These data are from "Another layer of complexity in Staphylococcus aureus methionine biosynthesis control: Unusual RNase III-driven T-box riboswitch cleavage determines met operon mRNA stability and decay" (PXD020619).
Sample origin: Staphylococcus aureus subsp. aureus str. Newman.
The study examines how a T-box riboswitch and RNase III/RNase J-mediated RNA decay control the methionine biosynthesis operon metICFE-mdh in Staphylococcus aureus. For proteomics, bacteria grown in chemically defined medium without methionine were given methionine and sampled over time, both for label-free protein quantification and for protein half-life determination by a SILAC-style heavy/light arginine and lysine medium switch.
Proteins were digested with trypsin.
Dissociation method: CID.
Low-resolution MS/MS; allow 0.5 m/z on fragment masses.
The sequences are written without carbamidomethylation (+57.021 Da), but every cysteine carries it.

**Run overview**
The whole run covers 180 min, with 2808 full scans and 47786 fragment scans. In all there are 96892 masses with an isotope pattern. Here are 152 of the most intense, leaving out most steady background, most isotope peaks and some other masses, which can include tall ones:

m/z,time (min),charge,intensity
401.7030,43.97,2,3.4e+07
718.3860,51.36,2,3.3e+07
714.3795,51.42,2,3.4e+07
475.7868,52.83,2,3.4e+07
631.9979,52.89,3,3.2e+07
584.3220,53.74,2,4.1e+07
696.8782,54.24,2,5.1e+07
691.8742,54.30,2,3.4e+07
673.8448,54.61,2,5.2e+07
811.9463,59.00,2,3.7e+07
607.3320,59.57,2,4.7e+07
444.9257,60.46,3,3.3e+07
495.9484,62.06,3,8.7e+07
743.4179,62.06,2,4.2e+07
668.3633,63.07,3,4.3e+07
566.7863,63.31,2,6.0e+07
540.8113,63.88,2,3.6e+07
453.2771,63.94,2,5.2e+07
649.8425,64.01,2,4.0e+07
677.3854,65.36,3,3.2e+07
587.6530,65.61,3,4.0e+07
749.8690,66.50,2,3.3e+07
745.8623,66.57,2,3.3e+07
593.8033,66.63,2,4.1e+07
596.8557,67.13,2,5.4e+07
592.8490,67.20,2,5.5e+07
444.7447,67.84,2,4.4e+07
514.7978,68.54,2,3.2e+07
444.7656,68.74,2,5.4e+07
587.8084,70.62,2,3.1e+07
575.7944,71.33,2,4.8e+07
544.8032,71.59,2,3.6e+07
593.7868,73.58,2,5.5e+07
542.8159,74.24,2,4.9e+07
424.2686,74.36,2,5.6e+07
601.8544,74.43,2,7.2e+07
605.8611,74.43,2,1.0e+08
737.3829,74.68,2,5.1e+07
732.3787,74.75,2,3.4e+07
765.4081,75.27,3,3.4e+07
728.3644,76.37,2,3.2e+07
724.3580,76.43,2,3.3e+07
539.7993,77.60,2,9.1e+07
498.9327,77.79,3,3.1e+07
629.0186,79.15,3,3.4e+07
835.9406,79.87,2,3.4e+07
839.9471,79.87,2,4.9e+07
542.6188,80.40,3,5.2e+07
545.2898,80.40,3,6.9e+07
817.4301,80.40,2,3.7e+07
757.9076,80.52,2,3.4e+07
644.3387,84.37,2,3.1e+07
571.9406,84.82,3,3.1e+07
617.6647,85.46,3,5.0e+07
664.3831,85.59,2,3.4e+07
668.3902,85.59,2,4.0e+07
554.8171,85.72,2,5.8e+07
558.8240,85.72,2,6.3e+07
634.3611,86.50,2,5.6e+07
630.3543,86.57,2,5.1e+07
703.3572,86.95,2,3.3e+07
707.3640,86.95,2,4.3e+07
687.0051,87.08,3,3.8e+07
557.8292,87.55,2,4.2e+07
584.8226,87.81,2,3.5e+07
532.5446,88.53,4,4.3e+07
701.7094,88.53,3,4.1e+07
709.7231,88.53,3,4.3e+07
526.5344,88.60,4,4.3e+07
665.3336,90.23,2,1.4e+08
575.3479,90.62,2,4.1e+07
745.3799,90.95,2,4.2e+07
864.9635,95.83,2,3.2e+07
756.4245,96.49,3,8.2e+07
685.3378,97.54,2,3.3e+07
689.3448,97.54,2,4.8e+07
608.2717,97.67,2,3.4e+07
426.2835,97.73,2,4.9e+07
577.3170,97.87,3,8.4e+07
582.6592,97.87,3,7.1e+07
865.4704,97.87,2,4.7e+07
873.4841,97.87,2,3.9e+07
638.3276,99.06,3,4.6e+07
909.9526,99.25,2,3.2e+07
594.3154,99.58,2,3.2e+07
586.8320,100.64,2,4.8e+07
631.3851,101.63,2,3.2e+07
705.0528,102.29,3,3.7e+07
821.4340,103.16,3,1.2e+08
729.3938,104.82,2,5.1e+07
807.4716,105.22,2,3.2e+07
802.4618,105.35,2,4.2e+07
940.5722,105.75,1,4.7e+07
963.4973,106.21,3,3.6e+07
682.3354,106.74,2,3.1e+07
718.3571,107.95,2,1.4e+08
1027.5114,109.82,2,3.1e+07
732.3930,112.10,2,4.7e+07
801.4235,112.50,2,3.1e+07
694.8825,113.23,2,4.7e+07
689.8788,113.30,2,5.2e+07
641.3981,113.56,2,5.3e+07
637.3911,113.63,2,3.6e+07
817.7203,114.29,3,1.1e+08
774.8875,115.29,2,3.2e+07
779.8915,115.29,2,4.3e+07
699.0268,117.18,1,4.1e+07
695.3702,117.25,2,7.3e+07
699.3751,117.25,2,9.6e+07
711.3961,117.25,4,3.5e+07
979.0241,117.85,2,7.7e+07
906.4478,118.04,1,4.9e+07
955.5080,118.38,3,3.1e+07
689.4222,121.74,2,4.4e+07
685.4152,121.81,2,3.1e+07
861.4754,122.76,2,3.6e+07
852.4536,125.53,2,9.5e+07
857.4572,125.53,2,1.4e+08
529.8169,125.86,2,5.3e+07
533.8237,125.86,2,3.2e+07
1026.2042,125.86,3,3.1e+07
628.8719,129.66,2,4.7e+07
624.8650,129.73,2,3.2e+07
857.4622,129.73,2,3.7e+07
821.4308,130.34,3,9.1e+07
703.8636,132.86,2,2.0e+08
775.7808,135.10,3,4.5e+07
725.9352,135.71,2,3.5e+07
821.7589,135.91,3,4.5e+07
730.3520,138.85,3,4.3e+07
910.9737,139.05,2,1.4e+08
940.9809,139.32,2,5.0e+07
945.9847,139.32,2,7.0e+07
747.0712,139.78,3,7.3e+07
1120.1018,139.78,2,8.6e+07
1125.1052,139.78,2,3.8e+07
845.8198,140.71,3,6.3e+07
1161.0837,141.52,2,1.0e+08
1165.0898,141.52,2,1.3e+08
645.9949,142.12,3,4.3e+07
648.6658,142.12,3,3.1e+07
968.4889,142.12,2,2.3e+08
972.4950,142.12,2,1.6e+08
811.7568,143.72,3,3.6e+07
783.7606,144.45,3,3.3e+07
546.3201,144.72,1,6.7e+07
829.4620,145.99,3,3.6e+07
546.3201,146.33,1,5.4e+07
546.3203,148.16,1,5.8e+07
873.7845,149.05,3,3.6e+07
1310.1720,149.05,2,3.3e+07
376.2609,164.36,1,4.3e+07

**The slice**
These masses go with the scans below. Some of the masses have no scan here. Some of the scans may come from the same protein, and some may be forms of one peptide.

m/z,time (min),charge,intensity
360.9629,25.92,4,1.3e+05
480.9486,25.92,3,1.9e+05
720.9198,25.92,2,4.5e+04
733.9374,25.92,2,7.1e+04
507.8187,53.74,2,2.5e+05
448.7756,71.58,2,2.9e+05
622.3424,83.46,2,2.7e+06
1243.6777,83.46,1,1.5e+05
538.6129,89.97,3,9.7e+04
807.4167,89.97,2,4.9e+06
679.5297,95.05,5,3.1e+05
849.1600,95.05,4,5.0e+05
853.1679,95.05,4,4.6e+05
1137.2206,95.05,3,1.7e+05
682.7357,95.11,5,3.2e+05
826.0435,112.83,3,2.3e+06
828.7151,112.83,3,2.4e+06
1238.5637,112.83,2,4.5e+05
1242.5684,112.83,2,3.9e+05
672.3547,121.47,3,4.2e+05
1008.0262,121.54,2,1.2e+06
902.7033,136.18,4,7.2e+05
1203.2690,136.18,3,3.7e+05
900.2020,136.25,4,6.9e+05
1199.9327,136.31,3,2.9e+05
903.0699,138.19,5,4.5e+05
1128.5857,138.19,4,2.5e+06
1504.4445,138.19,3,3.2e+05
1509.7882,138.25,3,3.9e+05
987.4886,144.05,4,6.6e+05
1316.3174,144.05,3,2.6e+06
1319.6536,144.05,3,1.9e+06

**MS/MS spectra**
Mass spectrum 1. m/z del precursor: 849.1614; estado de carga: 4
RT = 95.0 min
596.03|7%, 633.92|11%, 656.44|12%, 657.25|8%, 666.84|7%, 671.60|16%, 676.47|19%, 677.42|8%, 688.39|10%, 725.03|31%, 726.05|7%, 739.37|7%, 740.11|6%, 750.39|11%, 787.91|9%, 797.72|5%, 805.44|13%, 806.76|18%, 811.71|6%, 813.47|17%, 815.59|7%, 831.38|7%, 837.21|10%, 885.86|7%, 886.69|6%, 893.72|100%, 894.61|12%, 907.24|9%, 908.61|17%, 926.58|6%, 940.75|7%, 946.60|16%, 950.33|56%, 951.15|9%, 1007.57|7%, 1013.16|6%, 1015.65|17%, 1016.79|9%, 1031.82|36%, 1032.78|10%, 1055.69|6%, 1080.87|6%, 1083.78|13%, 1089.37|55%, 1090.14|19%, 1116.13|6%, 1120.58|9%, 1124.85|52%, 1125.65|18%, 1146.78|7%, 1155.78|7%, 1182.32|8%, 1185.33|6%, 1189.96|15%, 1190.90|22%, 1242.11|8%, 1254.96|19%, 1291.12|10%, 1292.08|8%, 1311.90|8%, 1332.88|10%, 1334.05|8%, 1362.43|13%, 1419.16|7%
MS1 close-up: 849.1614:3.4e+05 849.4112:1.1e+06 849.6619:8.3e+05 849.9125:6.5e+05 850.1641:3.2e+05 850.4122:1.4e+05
Peak identities: y(18)+++ at 633.92 | y(13)++ at 656.44 | b(14)++ at 666.84 | b(7) at 671.60 | y(7) at 676.47 | y(7) isotope at 677.42 | y(19)+++ at 688.39 | y(14)++ at 725.03 | y(21)+++ at 750.39 | y(15)++ at 806.76 | y(8) at 813.47 | b(9) at 815.59 | y(17)++ at 893.72 | y(26)+++ at 908.61 | y(18)++ at 950.33 | b(11) at 1015.65 | b(11) isotope at 1016.79 | y(19)++ at 1031.82 | y(20)++ or y(32)+++ at 1089.37 | y(21)++ at 1124.85 | b(12) at 1146.78 | y(11) at 1155.78 | y(23)++ at 1254.96 | b(25)++ at 1291.12 | y(13) at 1311.90 | b(14) at 1332.88 | b(14) isotope at 1334.05 | y(26)++ at 1362.43
ID: KTGATVIGSAEMADYLSSYHGVENVHGMNIGGK, near certain

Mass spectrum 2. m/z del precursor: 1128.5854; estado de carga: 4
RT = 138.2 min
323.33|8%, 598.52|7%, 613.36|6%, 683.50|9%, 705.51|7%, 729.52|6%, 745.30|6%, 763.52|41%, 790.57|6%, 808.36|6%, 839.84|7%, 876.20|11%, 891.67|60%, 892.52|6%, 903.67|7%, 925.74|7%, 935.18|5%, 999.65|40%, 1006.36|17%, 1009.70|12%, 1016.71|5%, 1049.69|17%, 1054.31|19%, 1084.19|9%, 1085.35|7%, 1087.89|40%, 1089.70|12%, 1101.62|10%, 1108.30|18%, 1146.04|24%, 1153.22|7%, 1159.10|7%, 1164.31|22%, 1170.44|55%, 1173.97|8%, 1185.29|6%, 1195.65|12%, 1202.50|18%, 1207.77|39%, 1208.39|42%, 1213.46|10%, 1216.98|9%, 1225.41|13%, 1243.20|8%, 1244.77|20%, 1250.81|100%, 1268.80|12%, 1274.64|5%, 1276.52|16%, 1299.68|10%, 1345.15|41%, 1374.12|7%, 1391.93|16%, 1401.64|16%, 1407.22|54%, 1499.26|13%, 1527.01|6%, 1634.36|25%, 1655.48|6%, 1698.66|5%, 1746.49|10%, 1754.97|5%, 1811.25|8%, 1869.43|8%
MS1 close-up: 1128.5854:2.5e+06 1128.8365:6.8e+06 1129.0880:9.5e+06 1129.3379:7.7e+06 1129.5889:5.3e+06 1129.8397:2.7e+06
Peak identities: y(7) at 763.52 | y(8) at 891.67 | y(8) isotope at 892.52 | b(8) at 925.74 | b(16)++ at 935.18 | b(26)+++ at 999.65 | b(29)+++ at 1089.70 | y(21)++ at 1146.04 | b(10) at 1173.97 | b(20)++ at 1185.29 | b(32)+++ at 1207.77 | b(33)+++ at 1250.81 | y(12) or b(36)+++ at 1345.15 | b(37)+++ at 1374.12 | b(24)++ at 1391.93 | b(38)+++ at 1407.22 | b(27)++ at 1527.01 | b(32)++ at 1811.25
ID: ISVPIHYDTFPLIEQDPQQFKDAVNVGDVQILKPGESVQF, very likely

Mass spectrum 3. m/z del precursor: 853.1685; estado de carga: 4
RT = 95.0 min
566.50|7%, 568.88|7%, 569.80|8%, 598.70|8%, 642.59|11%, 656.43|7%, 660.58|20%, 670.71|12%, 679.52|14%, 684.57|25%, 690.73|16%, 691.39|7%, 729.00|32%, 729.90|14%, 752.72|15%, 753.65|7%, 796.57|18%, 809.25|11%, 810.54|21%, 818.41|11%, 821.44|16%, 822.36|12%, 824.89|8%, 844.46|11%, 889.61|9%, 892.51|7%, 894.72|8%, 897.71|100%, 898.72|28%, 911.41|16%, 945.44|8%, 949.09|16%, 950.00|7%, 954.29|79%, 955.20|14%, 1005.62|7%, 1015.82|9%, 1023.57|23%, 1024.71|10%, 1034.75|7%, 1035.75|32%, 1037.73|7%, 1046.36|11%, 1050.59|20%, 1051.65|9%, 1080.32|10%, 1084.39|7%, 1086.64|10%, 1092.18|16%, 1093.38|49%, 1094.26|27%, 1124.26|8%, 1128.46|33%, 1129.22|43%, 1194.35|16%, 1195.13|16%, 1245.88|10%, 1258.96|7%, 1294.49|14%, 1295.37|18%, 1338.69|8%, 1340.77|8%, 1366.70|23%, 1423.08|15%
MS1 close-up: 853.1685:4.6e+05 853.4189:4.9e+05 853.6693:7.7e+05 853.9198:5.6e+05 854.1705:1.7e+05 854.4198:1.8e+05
Peak identities: b(6) at 566.50 | y(16)+++ at 569.80 | y(17)+++ at 598.70 | y(13)++ at 660.58 | b(7) at 679.52 | y(7) at 684.57 | y(14)++ or y(20)+++ at 729.00 | b(15)++ or y(21)+++ at 752.72 | y(22)+++ at 796.57 | b(16)++ at 809.25 | y(15)++ at 810.54 | y(8) at 821.44 | b(10) at 894.72 | y(17)++ at 897.71 | y(26)+++ at 911.41 | y(27)+++ at 949.09 | y(18)++ at 954.29 | b(11)-H2O at 1005.62 | y(29)+++ at 1015.82 | b(11) at 1023.57 | b(11) isotope at 1024.71 | y(10) at 1034.75 | y(19)++ at 1035.75 | b(20)++ at 1046.36 | y(32)+++ at 1092.18 | y(20)++ at 1093.38 | b(22)++ at 1124.26 | y(21)++ at 1128.46 | y(22)++ at 1194.35 | b(24)++ at 1245.88 | y(23)++ at 1258.96 | y(24)++ at 1294.49 | b(25)++ at 1295.37 | b(14) at 1340.77 | y(27)++ at 1423.08
ID: K[Label:13C(6)15N(2)]TGATVIGSAEMADYLSSYHGVENVHGMNIGGK[Label:13C(6)15N(2)], near certain

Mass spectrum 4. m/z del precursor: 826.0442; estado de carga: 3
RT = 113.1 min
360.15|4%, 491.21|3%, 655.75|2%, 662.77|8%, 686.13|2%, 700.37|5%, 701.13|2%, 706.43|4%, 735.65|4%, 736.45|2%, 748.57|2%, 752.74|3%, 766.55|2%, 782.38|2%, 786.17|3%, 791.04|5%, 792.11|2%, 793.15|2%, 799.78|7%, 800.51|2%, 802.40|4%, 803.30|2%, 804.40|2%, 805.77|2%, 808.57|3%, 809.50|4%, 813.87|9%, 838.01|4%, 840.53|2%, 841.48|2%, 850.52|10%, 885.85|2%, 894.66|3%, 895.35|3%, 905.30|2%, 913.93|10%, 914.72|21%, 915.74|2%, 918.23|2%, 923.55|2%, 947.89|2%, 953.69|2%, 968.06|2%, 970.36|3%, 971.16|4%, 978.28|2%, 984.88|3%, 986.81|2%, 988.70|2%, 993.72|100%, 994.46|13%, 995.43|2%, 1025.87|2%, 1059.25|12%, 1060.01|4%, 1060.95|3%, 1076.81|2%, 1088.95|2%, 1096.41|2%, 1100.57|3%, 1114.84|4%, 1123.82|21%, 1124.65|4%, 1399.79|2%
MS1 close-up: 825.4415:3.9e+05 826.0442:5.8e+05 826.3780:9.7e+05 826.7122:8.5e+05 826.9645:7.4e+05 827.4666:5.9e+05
Peak identities: b(3) at 360.15 | b(4) at 491.21 | b(7) at 802.40 | b(7) isotope at 803.30 | y(14)++ at 809.50 | y(15)++ at 838.01 | y(7) at 840.53 | y(16)++ at 894.66 | y(8)-NH3 at 970.36 | y(18)++ at 993.72 | y(19)++ at 1059.25 | y(20)++ at 1123.82
ID: TEEMPTLGFAPDAEFPCIHGEK, very likely

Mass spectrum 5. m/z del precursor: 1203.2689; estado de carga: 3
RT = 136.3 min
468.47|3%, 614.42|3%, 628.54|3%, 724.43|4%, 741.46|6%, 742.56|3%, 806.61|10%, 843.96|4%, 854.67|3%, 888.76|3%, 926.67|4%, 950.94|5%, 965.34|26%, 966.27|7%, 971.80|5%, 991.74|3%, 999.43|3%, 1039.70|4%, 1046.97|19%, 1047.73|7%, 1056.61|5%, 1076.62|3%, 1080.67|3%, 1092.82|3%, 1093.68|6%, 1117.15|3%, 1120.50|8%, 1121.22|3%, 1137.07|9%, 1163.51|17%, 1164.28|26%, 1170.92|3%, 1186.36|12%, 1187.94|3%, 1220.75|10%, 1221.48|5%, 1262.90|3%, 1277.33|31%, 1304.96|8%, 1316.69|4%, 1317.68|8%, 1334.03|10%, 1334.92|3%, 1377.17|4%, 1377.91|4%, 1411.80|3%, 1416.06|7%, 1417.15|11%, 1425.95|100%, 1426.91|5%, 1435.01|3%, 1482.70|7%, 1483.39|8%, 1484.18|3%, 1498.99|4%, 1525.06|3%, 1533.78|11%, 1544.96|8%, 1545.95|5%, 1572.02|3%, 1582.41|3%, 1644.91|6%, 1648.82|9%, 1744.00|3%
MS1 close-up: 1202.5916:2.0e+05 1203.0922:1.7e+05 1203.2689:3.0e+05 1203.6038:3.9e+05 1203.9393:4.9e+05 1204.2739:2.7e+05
Peak identities: y(4) at 468.47 | y(15)++ at 806.61 | y(18)++ at 965.34 | y(19)++ at 1046.97 | b(10) at 1056.61 | y(20)++ at 1120.50 | y(21)++ at 1163.51
ID: SLIDDTNPSLIISFYPGYAVHPDHEATADAVIR[Label:13C(6)15N(4)], very likely

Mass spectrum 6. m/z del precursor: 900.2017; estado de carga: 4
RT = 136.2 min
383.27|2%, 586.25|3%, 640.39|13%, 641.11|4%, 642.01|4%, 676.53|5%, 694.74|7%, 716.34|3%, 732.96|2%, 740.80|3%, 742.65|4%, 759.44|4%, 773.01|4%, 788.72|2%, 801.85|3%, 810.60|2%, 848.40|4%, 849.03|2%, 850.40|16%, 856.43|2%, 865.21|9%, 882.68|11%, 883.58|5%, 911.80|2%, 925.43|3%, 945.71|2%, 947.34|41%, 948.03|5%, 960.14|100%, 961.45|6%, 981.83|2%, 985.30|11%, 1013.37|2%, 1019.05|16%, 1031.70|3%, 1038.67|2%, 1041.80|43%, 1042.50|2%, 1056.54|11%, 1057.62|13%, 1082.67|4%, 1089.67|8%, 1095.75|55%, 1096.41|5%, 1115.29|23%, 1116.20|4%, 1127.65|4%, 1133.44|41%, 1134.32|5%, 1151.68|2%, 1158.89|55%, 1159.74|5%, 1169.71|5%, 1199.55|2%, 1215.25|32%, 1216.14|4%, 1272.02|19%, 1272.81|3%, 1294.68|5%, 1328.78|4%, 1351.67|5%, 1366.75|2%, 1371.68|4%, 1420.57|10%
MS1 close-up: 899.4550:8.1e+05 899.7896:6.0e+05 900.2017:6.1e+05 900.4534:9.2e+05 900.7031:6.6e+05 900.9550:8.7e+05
Relative to scan 5, the neutral mass is about 10.01 Da lighter. The peaks in common include scan 5's b(10). Moved by the same mass, divided by the ion's charge: scan 5's y(18)++ to 960.14, y(19)++ to 1041.80, y(20)++ to 1115.29, y(21)++ to 1158.89.
Peak identities: y(18)+++ at 640.39 | b(7) at 759.44 | b(8) at 856.43 | y(16)++ at 882.68 | b(9)-H2O at 925.43 | y(26)+++ at 947.34 | y(18)++ at 960.14 | y(27)+++ at 985.30 | y(28)+++ at 1019.05 | y(19)++ at 1041.80 | b(10) at 1056.54 | y(29)+++ at 1057.62 | y(10) at 1082.67 | y(30)-H2O+++ at 1089.67 | y(30)+++ at 1095.75 | y(20)++ at 1115.29 | y(31)+++ at 1133.44 | b(11)-H2O at 1151.68 | y(21)++ at 1158.89 | b(11) at 1169.71 | y(22)++ at 1215.25 | y(23)++ at 1272.02 | y(12) at 1294.68 | b(13)-H2O at 1351.67 | y(25)++ at 1371.68 | y(26)++ at 1420.57
ID: SLIDDTNPSLIISFYPGYAVHPDHEATADAVIR, near certain

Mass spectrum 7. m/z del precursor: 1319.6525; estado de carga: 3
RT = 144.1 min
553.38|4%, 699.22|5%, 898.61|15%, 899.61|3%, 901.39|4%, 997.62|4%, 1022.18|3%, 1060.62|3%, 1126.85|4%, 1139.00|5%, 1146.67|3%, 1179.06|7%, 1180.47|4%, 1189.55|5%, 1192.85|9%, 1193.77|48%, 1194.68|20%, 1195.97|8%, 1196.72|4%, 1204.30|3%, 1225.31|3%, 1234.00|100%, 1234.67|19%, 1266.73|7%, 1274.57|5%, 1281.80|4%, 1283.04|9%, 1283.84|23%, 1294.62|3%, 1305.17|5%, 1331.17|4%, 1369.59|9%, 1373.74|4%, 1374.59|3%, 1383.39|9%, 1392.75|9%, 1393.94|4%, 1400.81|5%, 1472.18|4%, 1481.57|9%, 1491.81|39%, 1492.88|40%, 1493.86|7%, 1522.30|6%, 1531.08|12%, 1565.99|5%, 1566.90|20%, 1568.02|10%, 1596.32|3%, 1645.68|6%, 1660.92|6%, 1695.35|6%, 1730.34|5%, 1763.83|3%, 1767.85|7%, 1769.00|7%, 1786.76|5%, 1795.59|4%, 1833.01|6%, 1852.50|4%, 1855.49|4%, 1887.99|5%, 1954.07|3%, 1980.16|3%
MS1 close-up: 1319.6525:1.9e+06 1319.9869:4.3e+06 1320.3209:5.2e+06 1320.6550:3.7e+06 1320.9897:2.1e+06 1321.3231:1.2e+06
Peak identities: y(5) at 553.38 | y(8) at 898.61 | y(8) isotope at 899.61 | y(9) at 997.62 | b(22)++ at 1139.00 | y(11) at 1193.77 | y(11) isotope at 1194.68 | b(23)++ at 1195.97 | y(23)++ at 1234.00 | y(24)++ at 1283.04 | b(26)-H2O++ at 1373.74 | b(13) at 1392.75 | b(13) isotope at 1393.94 | b(14) at 1491.81 | b(14) isotope at 1492.88 | y(14) at 1566.90 | y(14) isotope at 1568.02 | y(16) at 1767.85 | y(16) isotope at 1769.00
ID: GNDVLGILCHVDVVPAGDGWDSNPFEPVVTEDAIIAR[Label:13C(6)15N(4)], very likely

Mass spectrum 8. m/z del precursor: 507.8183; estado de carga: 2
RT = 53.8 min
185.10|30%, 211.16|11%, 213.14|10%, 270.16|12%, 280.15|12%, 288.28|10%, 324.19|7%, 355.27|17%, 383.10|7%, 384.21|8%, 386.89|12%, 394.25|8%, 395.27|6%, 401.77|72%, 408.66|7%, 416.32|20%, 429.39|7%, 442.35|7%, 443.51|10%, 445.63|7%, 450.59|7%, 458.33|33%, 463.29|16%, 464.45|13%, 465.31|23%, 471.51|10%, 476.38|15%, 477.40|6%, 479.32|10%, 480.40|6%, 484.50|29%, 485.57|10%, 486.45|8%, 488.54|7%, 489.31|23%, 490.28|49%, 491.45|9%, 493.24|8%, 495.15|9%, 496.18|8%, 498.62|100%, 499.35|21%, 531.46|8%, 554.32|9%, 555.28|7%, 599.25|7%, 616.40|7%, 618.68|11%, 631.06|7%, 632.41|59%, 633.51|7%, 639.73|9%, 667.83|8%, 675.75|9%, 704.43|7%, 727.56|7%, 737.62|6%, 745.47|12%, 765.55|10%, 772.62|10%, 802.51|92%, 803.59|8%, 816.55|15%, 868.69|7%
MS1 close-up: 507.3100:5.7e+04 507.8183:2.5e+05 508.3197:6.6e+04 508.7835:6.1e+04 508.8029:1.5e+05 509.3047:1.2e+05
Peak identities: a(2) at 185.10 | b(2) at 213.14 | b(3) at 270.16 | a(4) at 355.27 | y(7)++ at 401.77 | y(3) at 416.32 | y(8)++ at 458.33 | p-H2O++ at 498.62 | y(4) at 531.46 | b(6) at 599.25 | y(5) at 632.41 | y(5) isotope at 633.51 | y(6)-H2O at 727.56 | y(6) at 745.47 | y(7) at 802.51 | y(7) isotope at 803.59 | b(8) at 868.69
ID: VIGITDLRK, near certain

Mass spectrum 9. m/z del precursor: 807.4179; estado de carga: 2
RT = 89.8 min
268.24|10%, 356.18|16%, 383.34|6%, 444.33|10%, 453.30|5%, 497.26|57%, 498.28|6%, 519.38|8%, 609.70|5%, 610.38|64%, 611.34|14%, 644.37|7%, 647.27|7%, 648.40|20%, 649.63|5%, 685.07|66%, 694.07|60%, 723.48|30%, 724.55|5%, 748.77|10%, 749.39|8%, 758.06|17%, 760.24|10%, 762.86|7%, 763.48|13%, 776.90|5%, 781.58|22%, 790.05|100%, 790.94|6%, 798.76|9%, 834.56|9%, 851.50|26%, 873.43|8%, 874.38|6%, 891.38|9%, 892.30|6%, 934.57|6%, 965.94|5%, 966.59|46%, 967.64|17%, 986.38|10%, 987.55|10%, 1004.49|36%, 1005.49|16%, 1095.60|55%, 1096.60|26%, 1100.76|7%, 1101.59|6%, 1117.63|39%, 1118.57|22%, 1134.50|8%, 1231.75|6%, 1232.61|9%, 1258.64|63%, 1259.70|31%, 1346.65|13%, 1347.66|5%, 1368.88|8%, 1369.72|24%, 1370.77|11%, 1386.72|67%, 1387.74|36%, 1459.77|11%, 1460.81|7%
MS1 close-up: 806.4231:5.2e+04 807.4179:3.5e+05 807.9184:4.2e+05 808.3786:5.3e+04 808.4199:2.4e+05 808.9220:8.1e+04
Peak identities: y(2) at 268.24 | b(3) at 356.18 | y(3) at 383.34 | y(4) at 497.26 | y(4) isotope at 498.28 | b(4) at 519.38 | y(5) at 610.38 | y(5) isotope at 611.34 | b(5) at 648.40 | y(11)++ at 694.07 | y(6) at 723.48 | y(6) isotope at 724.55 | y(12)++ at 758.06 | b(6) at 763.48 | p-H2O++ at 798.76 | y(7)-NH3 at 834.56 | y(7) at 851.50 | b(7)-H2O at 873.43 | b(7) at 891.38 | b(7) isotope at 892.30 | y(8) at 966.59 | y(8) isotope at 967.64 | b(8)-H2O at 986.38 | b(8) at 1004.49 | b(8) isotope at 1005.49 | y(9) at 1095.60 | y(9) isotope at 1096.60 | b(9) at 1117.63 | b(9) isotope at 1118.57 | b(10) at 1231.75 | y(10) at 1258.64 | y(10) isotope at 1259.70 | b(11) at 1346.65 | b(11) isotope at 1347.66 | y(11)-NH3 at 1369.72 | y(11)-NH3 isotope at 1370.77 | y(11) at 1386.72 | y(11) isotope at 1387.74 | b(12) at 1459.77 | b(12) isotope at 1460.81
ID: VQQYEDQIINDLK[Label:13C(6)15N(2)], near certain

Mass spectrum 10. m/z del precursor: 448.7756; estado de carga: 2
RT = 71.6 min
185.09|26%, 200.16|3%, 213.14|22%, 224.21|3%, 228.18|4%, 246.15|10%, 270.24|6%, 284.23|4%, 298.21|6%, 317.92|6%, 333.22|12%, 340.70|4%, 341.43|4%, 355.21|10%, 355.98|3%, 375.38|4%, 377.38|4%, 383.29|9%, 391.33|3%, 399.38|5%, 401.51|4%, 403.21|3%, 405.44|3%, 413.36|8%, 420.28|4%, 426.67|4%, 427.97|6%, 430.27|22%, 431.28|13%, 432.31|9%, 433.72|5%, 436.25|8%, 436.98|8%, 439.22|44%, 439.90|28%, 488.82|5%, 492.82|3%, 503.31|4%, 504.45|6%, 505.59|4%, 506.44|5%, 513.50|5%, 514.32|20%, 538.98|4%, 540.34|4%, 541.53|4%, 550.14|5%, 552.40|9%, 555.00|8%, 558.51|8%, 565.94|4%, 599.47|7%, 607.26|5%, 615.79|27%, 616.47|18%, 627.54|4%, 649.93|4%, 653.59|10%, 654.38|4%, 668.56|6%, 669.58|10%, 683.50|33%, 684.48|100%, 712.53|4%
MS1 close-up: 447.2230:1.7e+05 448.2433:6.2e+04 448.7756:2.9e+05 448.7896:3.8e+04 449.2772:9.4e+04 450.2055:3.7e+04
Compared with scan 8, this peptide measures about 118.09 Da lighter. The peaks in common include that scan's b(2), b(3) and b(6). Moved by the same mass: scan 8's y(3) to 298.21 (y(2) here), y(4) to 413.36 (y(3) here), y(5) to 514.32 (y(4) here), y(6) to 627.54 (y(5) here), y(7) to 684.48 (y(6) here).
Peak identities: y(1) at 185.09 | b(2) at 213.14 | b(3) at 270.24 | y(2) at 298.21 | b(4) at 383.29 | y(3) at 413.36 | p-H2O++ at 439.90 | y(4) at 514.32 | b(6) at 599.47 | y(5) at 627.54 | y(6) at 684.48 | b(7) at 712.53
ID: VIGITDLR[Label:13C(6)15N(4)], near certain

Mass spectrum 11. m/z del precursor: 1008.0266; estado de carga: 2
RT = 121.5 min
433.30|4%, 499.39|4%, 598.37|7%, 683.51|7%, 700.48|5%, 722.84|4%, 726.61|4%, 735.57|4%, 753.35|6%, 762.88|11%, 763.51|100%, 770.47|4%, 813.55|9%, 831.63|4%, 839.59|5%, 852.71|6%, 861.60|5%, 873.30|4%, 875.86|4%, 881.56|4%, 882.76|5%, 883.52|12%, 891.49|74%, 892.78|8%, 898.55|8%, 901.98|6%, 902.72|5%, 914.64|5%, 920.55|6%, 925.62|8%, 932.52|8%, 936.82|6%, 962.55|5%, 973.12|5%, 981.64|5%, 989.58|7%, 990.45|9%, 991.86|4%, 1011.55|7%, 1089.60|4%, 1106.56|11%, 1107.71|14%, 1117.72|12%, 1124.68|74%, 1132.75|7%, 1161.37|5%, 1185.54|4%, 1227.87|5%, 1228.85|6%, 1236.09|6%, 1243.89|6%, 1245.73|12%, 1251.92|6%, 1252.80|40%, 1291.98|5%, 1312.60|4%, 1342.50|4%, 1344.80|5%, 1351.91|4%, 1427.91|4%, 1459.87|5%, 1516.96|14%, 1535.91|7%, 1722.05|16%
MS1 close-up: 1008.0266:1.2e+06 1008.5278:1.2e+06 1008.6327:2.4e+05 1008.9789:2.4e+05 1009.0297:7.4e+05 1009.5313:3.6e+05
Peak identities: b(5) at 499.39 | b(8)-NH3 at 753.35 | y(7) at 763.51 | b(8) at 770.47 | b(9)-NH3 at 881.56 | y(8) at 891.49 | b(9) at 898.55 | b(18)++ at 925.62 | b(10) at 1011.55 | b(11)-H2O at 1106.56 | b(11)-NH3 at 1107.71 | y(10) at 1117.72 | b(11) at 1124.68 | y(11)-H2O at 1227.87 | y(11) at 1245.73 | b(12) at 1252.80 | y(12) at 1344.80 | y(13) at 1459.87 | y(14) at 1516.96 | b(15) at 1535.91 | b(17) at 1722.05
ID: DAVNVGDVQILKPGESVQF, near certain

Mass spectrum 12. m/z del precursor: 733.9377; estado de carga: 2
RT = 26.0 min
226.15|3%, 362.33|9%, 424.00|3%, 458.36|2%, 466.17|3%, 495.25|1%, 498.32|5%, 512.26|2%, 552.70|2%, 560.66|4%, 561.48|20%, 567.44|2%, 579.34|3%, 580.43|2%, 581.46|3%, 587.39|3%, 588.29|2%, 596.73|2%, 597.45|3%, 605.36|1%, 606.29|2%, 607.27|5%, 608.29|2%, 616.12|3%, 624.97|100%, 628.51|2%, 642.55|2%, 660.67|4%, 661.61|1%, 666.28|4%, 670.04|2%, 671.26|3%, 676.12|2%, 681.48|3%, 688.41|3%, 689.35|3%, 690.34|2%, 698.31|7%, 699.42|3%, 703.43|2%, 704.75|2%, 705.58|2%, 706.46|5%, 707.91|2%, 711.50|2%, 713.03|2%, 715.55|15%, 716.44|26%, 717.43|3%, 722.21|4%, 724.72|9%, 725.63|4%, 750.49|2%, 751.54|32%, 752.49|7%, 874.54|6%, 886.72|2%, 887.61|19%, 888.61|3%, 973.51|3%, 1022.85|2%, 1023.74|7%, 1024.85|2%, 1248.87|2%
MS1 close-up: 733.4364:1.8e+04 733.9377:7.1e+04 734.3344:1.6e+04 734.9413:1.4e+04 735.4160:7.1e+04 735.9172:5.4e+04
Peak identities: y(10)++ at 624.97 | y(11)++ at 660.67 | b(6) at 716.44 | b(6) isotope at 717.43 | p-H2O++ at 724.72 | y(6) at 751.54 | y(6) isotope at 752.49 | y(7) at 887.61 | y(7) isotope at 888.61 | y(10) at 1248.87
ID: FAPQK[Label:13C(6)15N(2)]K[Label:13C(6)15N(2)]PVQIER[Label:13C(6)15N(4)], likely

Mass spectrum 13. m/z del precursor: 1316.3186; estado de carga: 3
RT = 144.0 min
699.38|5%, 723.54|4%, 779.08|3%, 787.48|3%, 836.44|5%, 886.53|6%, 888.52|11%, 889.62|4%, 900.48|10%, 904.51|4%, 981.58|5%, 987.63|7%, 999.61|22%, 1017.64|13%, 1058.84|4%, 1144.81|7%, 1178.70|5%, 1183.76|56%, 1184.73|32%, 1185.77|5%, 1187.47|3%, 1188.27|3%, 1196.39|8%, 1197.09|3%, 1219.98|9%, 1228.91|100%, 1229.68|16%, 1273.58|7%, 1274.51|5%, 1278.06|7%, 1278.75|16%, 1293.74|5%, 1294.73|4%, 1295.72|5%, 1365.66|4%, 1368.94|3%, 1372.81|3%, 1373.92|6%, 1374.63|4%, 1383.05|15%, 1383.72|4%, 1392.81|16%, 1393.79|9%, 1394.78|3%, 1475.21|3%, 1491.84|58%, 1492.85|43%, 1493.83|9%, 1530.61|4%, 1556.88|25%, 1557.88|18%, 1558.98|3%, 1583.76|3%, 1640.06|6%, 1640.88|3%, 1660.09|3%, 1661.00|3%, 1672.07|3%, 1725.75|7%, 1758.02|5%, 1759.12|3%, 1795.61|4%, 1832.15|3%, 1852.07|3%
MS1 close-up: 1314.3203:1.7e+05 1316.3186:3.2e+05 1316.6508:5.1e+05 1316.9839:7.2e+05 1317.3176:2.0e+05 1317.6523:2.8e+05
Against scan 7, this peptide measures about 10.00 Da lighter. The peaks in common include scan 7's b(13), b(14) and b(23)++. Moved by the same mass: scan 7's y(8) to 888.52, y(9) to 987.63, y(11) to 1183.76, y(14) to 1556.88, y(16) to 1758.02.
Peak identities: y(14)++ at 779.08 | y(7) at 787.48 | y(8) at 888.52 | y(8) isotope at 889.62 | y(9) at 987.63 | y(19)++ at 1058.84 | y(21)++ at 1144.81 | b(11) at 1178.70 | y(11) at 1183.76 | y(11) isotope at 1184.73 | b(23)++ at 1196.39 | y(23)-H2O++ or y(23)-NH3++ at 1219.98 | y(23)++ at 1228.91 | b(12) at 1293.74 | y(12)-NH3 at 1295.72 | b(26)++ at 1383.05 | b(13) at 1392.81 | b(13) isotope at 1393.79 | b(14) at 1491.84 | b(14) isotope at 1492.85 | y(14) at 1556.88 | y(14) isotope at 1557.88 | y(30)++ at 1640.06 | y(16) at 1758.02 | y(16) isotope at 1759.12
ID: GNDVLGILCHVDVVPAGDGWDSNPFEPVVTEDAIIAR, very likely

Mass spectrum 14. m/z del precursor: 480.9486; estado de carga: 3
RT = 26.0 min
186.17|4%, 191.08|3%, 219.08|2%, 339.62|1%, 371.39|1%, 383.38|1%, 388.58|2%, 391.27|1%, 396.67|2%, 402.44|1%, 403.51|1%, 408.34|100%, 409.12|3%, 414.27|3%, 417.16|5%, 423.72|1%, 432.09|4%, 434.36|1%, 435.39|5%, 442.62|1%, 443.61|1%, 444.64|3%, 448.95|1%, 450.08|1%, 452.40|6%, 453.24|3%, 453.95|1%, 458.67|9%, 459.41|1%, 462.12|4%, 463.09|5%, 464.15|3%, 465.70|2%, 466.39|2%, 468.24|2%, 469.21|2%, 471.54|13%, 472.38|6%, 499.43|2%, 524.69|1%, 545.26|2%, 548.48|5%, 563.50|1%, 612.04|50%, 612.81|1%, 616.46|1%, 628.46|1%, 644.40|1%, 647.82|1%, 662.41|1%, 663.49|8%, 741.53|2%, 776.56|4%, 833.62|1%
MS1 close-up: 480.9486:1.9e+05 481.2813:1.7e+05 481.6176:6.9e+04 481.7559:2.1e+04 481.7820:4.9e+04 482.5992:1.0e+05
Peak identities: a(2) at 191.08 | b(2) at 219.08 | y(10)+++ at 408.34 | y(3) at 417.16 | y(11)+++ at 432.09 | y(7)++ at 435.39 | y(10)++ at 612.04
ID: FAPQKKPVQIER, near certain

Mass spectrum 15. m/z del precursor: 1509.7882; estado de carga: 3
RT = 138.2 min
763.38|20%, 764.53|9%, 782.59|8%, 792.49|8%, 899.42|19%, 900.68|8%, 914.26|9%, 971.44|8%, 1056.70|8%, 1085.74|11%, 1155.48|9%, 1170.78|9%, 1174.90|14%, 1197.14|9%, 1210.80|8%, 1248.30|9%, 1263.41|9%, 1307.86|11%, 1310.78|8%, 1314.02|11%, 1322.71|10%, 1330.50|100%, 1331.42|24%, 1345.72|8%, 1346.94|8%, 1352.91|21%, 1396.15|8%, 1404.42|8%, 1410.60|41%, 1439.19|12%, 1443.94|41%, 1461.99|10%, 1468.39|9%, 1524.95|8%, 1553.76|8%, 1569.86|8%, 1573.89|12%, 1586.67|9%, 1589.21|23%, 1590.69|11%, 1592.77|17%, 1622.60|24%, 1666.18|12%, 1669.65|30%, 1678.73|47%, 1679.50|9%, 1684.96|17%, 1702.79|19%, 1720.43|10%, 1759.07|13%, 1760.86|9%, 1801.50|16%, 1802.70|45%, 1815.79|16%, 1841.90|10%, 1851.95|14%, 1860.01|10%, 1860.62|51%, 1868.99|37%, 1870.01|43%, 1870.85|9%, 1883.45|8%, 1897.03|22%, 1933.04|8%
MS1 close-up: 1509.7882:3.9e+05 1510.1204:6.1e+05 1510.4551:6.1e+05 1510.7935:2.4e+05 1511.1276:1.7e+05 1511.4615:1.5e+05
Peak identities: y(7) at 763.38 | y(7) isotope at 764.53 | a(7) at 782.59 | b(7)-H2O at 792.49 | y(8) at 899.42 | b(22)++ at 1310.78 | y(24)++ at 1330.50 | y(12) at 1352.91 | b(24)++ at 1396.15 | b(25)-H2O++ at 1443.94 | y(14) at 1524.95 | b(16)-NH3 at 1851.95 | b(16) at 1868.99 | b(16) isotope at 1870.01 | b(33)++ at 1883.45
ID: ISVPIHYDTFPLIEQDPQQFK[Label:13C(6)15N(2)]DAVNVGDVQILK[Label:13C(6)15N(2)]PGESVQF, toss-up

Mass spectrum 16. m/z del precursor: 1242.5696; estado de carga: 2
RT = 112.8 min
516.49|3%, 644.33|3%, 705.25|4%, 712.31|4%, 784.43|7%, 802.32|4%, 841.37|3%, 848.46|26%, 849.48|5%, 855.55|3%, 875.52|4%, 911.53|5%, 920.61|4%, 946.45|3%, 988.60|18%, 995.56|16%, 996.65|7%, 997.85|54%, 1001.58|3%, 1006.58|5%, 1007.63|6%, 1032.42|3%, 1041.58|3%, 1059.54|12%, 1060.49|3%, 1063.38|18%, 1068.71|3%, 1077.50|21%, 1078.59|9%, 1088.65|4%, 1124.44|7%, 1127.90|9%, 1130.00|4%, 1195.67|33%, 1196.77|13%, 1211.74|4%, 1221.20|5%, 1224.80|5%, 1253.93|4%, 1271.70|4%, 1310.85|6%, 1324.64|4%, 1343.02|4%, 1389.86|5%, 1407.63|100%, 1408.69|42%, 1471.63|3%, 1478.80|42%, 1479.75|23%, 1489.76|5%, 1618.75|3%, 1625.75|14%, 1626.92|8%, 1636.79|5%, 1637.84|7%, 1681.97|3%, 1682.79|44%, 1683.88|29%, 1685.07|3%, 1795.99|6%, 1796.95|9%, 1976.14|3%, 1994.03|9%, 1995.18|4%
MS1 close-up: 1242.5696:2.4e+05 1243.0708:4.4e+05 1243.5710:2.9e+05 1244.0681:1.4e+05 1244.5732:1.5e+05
Against scan 4, the neutral mass is about 8.01 Da heavier. Shared peaks include scan 4's b(7). Moved by the same mass, divided by the ion's charge: that scan's y(7) to 848.46, y(18)++ to 997.85, y(19)++ to 1063.38, y(20)++ to 1127.90.
Peak identities: b(7)-H2O at 784.43 | b(7) at 802.32 | b(8)-H2O at 841.37 | y(7) at 848.46 | y(7) isotope at 849.48 | b(9)-H2O or y(18)-H2O++ at 988.60 | y(8) at 995.56 | y(8) isotope at 996.65 | y(18)++ at 997.85 | b(9) at 1006.58 | b(10)-H2O at 1059.54 | y(19)++ at 1063.38 | b(10) at 1077.50 | b(10) isotope at 1078.59 | y(9) at 1124.44 | y(20)++ at 1127.90 | y(10) at 1195.67 | y(10) isotope at 1196.77 | b(12)-H2O at 1271.70 | y(12) at 1407.63 | y(12) isotope at 1408.69 | b(14)-H2O at 1471.63 | y(13) at 1478.80 | y(13) isotope at 1479.75 | b(14) at 1489.76 | b(15)-H2O at 1618.75 | y(14) at 1625.75 | y(14) isotope at 1626.92 | b(15) at 1636.79 | y(15) at 1682.79 | y(15) isotope at 1683.88 | y(16) at 1795.99 | y(18) at 1994.03 | y(18) isotope at 1995.18
ID: TEEMPTLGFAPDAEFPCIHGEK[Label:13C(6)15N(2)], near certain

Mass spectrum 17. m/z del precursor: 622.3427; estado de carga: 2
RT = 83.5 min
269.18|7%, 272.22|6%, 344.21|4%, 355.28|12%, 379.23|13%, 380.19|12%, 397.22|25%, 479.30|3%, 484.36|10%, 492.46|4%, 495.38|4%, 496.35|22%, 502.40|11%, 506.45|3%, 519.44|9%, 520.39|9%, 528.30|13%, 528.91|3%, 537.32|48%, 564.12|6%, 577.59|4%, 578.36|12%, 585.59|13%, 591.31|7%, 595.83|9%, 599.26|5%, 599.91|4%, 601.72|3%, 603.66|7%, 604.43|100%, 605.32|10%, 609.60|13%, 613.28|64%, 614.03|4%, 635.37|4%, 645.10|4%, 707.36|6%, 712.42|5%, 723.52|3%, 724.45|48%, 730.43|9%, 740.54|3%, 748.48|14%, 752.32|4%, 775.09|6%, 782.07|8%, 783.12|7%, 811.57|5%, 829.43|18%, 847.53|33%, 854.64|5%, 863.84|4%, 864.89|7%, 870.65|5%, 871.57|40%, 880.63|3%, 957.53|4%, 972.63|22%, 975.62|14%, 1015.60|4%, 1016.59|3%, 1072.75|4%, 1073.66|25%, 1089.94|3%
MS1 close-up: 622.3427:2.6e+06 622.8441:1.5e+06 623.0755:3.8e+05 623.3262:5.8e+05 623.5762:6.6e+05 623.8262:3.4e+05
Peak identities: y(2) at 269.18 | b(3) at 272.22 | b(4)-H2O at 355.28 | y(3)-H2O at 379.23 | y(3) at 397.22 | y(4)-NH3 at 479.30 | y(4) at 496.35 | b(5)-H2O at 502.40 | b(5) at 520.39 | y(9)++ at 537.32 | y(5) at 609.60 | p-H2O++ at 613.28 | b(6) at 635.37 | y(6) at 724.45 | b(7)-H2O at 730.43 | b(7) at 748.48 | b(8)-H2O at 829.43 | b(8) at 847.53 | y(7) at 871.57 | b(9)-H2O at 957.53 | y(8) at 972.63 | b(9) at 975.62 | y(9) at 1073.66
ID: GITTFDLVQNK[Label:13C(6)15N(2)], near certain

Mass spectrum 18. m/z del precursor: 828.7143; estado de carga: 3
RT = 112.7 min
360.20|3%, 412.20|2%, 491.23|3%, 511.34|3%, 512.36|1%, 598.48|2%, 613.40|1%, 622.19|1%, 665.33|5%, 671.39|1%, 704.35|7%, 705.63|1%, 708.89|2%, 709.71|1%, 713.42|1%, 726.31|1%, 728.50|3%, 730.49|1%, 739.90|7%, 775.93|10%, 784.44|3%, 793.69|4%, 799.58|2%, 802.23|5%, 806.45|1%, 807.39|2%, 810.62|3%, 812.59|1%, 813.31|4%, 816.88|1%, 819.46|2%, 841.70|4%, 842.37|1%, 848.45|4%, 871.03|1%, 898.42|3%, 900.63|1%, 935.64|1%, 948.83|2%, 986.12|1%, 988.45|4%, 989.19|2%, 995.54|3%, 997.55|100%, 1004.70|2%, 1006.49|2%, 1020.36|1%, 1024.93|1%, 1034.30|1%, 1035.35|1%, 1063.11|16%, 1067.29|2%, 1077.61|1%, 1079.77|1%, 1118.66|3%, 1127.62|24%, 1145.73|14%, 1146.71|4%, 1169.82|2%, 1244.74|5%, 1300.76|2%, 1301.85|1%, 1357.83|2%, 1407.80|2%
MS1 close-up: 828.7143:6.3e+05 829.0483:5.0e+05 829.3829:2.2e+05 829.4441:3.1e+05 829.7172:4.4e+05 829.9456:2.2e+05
Same neutral mass as scan 16, in a different charge state and at about the same time. Recurring here: scan 16's b(9), y(7), y(8), y(12), y(18)++, y(19)++ and y(20)++.
Peak identities: b(3) at 360.20 | b(4) at 491.23 | y(12)++ at 704.35 | y(13)++ at 739.90 | b(7)-H2O at 784.44 | y(14)++ at 813.31 | y(7) at 848.45 | y(16)++ at 898.42 | y(8) at 995.54 | y(18)++ at 997.55 | b(9) at 1006.49 | y(19)++ at 1063.11 | y(20)-H2O++ at 1118.66 | y(20)++ at 1127.62 | y(12) at 1407.80
ID: TEEMPTLGFAPDAEFPCIHGEK[Label:13C(6)15N(2)], near certain

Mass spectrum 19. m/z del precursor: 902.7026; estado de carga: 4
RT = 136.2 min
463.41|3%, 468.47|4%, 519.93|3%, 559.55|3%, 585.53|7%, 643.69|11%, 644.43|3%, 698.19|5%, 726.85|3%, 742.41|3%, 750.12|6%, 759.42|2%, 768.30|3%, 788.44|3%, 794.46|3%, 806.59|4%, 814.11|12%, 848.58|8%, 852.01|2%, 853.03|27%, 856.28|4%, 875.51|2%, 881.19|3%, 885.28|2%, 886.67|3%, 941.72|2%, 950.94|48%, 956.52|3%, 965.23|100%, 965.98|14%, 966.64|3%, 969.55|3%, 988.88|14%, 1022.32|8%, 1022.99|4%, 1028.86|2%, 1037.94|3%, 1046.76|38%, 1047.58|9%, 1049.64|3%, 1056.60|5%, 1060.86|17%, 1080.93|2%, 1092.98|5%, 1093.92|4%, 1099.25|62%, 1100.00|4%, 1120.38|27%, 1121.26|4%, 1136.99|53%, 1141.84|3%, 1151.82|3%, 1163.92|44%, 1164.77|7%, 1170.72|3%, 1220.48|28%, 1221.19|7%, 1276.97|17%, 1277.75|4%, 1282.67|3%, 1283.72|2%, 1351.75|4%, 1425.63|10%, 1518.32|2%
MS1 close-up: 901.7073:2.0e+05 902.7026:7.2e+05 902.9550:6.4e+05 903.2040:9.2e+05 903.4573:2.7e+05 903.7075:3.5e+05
Same neutral mass as scan 5, in a different charge state and at about the same time. The peaks in common include that scan's b(10), y(4), y(18)++, y(19)++, y(20)++ and y(21)++.
Peak identities: y(4) at 468.47 | y(18)+++ at 643.69 | b(7)-NH3 at 742.41 | b(7) at 759.42 | y(22)+++ at 814.11 | b(8) at 856.28 | y(26)+++ at 950.94 | y(18)++ at 965.23 | y(27)+++ at 988.88 | y(19)++ at 1046.76 | b(10) at 1056.60 | y(29)+++ at 1060.86 | y(30)+++ at 1099.25 | y(20)++ at 1120.38 | y(31)+++ at 1136.99 | y(21)++ at 1163.92 | y(22)++ at 1220.48 | y(23)++ at 1276.97 | b(12) at 1282.67 | b(12) isotope at 1283.72 | b(13)-H2O at 1351.75 | y(26)++ at 1425.63
ID: SLIDDTNPSLIISFYPGYAVHPDHEATADAVIR[Label:13C(6)15N(4)], near certain

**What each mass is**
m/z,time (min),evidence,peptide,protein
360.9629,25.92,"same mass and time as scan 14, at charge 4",FAPQKKPVQIER,bsaA
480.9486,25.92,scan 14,FAPQKKPVQIER,bsaA
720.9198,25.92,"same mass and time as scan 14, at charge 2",FAPQKKPVQIER,bsaA
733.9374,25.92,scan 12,FAPQK[Label:13C(6)15N(2)]K[Label:13C(6)15N(2)]PVQIER[Label:13C(6)15N(4)] (uncertain),"bsaA, if the peptide is right"
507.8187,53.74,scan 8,VIGITDLRK,Uncharacterized protein (A0A0H3KEM8)
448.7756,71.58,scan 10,VIGITDLR[Label:13C(6)15N(4)],Uncharacterized protein (A0A0H3KEM8)
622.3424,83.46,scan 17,GITTFDLVQNK[Label:13C(6)15N(2)],SAV1751
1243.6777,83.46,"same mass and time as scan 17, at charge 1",GITTFDLVQNK[Label:13C(6)15N(2)],SAV1751
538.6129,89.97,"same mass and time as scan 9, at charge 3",VQQYEDQIINDLK[Label:13C(6)15N(2)],SAV1751
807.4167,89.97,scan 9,VQQYEDQIINDLK[Label:13C(6)15N(2)],SAV1751
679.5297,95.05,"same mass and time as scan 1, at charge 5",KTGATVIGSAEMADYLSSYHGVENVHGMNIGGK,NWMN_1601
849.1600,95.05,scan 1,KTGATVIGSAEMADYLSSYHGVENVHGMNIGGK,NWMN_1601
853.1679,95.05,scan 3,K[Label:13C(6)15N(2)]TGATVIGSAEMADYLSSYHGVENVHGMNIGGK[Label:13C(6)15N(2)],NWMN_1601
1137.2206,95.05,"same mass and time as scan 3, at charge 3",K[Label:13C(6)15N(2)]TGATVIGSAEMADYLSSYHGVENVHGMNIGGK[Label:13C(6)15N(2)],NWMN_1601
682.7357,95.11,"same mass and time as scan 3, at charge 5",K[Label:13C(6)15N(2)]TGATVIGSAEMADYLSSYHGVENVHGMNIGGK[Label:13C(6)15N(2)],NWMN_1601
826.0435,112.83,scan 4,TEEMPTLGFAPDAEFPCIHGEK,SAV1751
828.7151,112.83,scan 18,TEEMPTLGFAPDAEFPCIHGEK[Label:13C(6)15N(2)],SAV1751
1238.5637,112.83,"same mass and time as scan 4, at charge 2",TEEMPTLGFAPDAEFPCIHGEK,SAV1751
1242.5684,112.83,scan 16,TEEMPTLGFAPDAEFPCIHGEK[Label:13C(6)15N(2)],SAV1751
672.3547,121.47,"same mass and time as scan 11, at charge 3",DAVNVGDVQILKPGESVQF,NWMN_1601
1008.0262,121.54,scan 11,DAVNVGDVQILKPGESVQF,NWMN_1601
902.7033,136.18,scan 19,SLIDDTNPSLIISFYPGYAVHPDHEATADAVIR[Label:13C(6)15N(4)],Uncharacterized protein (A0A0H3KEM8)
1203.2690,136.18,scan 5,SLIDDTNPSLIISFYPGYAVHPDHEATADAVIR[Label:13C(6)15N(4)],Uncharacterized protein (A0A0H3KEM8)
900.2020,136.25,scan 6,SLIDDTNPSLIISFYPGYAVHPDHEATADAVIR,Uncharacterized protein (A0A0H3KEM8)
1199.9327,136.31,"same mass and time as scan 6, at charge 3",SLIDDTNPSLIISFYPGYAVHPDHEATADAVIR,Uncharacterized protein (A0A0H3KEM8)
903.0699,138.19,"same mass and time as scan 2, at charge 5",ISVPIHYDTFPLIEQDPQQFKDAVNVGDVQILKPGESVQF,NWMN_1601
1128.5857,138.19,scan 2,ISVPIHYDTFPLIEQDPQQFKDAVNVGDVQILKPGESVQF,NWMN_1601
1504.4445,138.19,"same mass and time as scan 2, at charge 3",ISVPIHYDTFPLIEQDPQQFKDAVNVGDVQILKPGESVQF,NWMN_1601
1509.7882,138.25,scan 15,ISVPIHYDTFPLIEQDPQQFK[Label:13C(6)15N(2)]DAVNVGDVQILK[Label:13C(6)15N(2)]PGESVQF (uncertain),"NWMN_1601, if the peptide is right"
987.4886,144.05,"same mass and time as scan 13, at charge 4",GNDVLGILCHVDVVPAGDGWDSNPFEPVVTEDAIIAR,SAV1751
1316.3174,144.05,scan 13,GNDVLGILCHVDVVPAGDGWDSNPFEPVVTEDAIIAR,SAV1751
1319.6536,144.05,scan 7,GNDVLGILCHVDVVPAGDGWDSNPFEPVVTEDAIIAR[Label:13C(6)15N(4)],SAV1751

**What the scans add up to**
- Scans 1, 2, 3 and 11: 3 peptides of UPF0173 metal-dependent hydrolase NWMN_1601 (NWMN_1601, A6QHP1). These scans cover residues 63-95 and 190-229 of its 229 residues. Scan 15 may belong here too.
- Scans 4, 7, 9, 13, 16, 17 and 18: 4 peptides of Putative dipeptidase SAV1751 (SAV1751, Q7A2R1). These scans cover residues 6-18, 75-111 and 162-194 of its 469 residues.
- Scans 5, 6, 8, 10 and 19: 3 peptides of Uncharacterized protein (NWMN_0530, A0A0H3KEM8). These scans cover residues 74-82 and 104-136 of its 221 residues.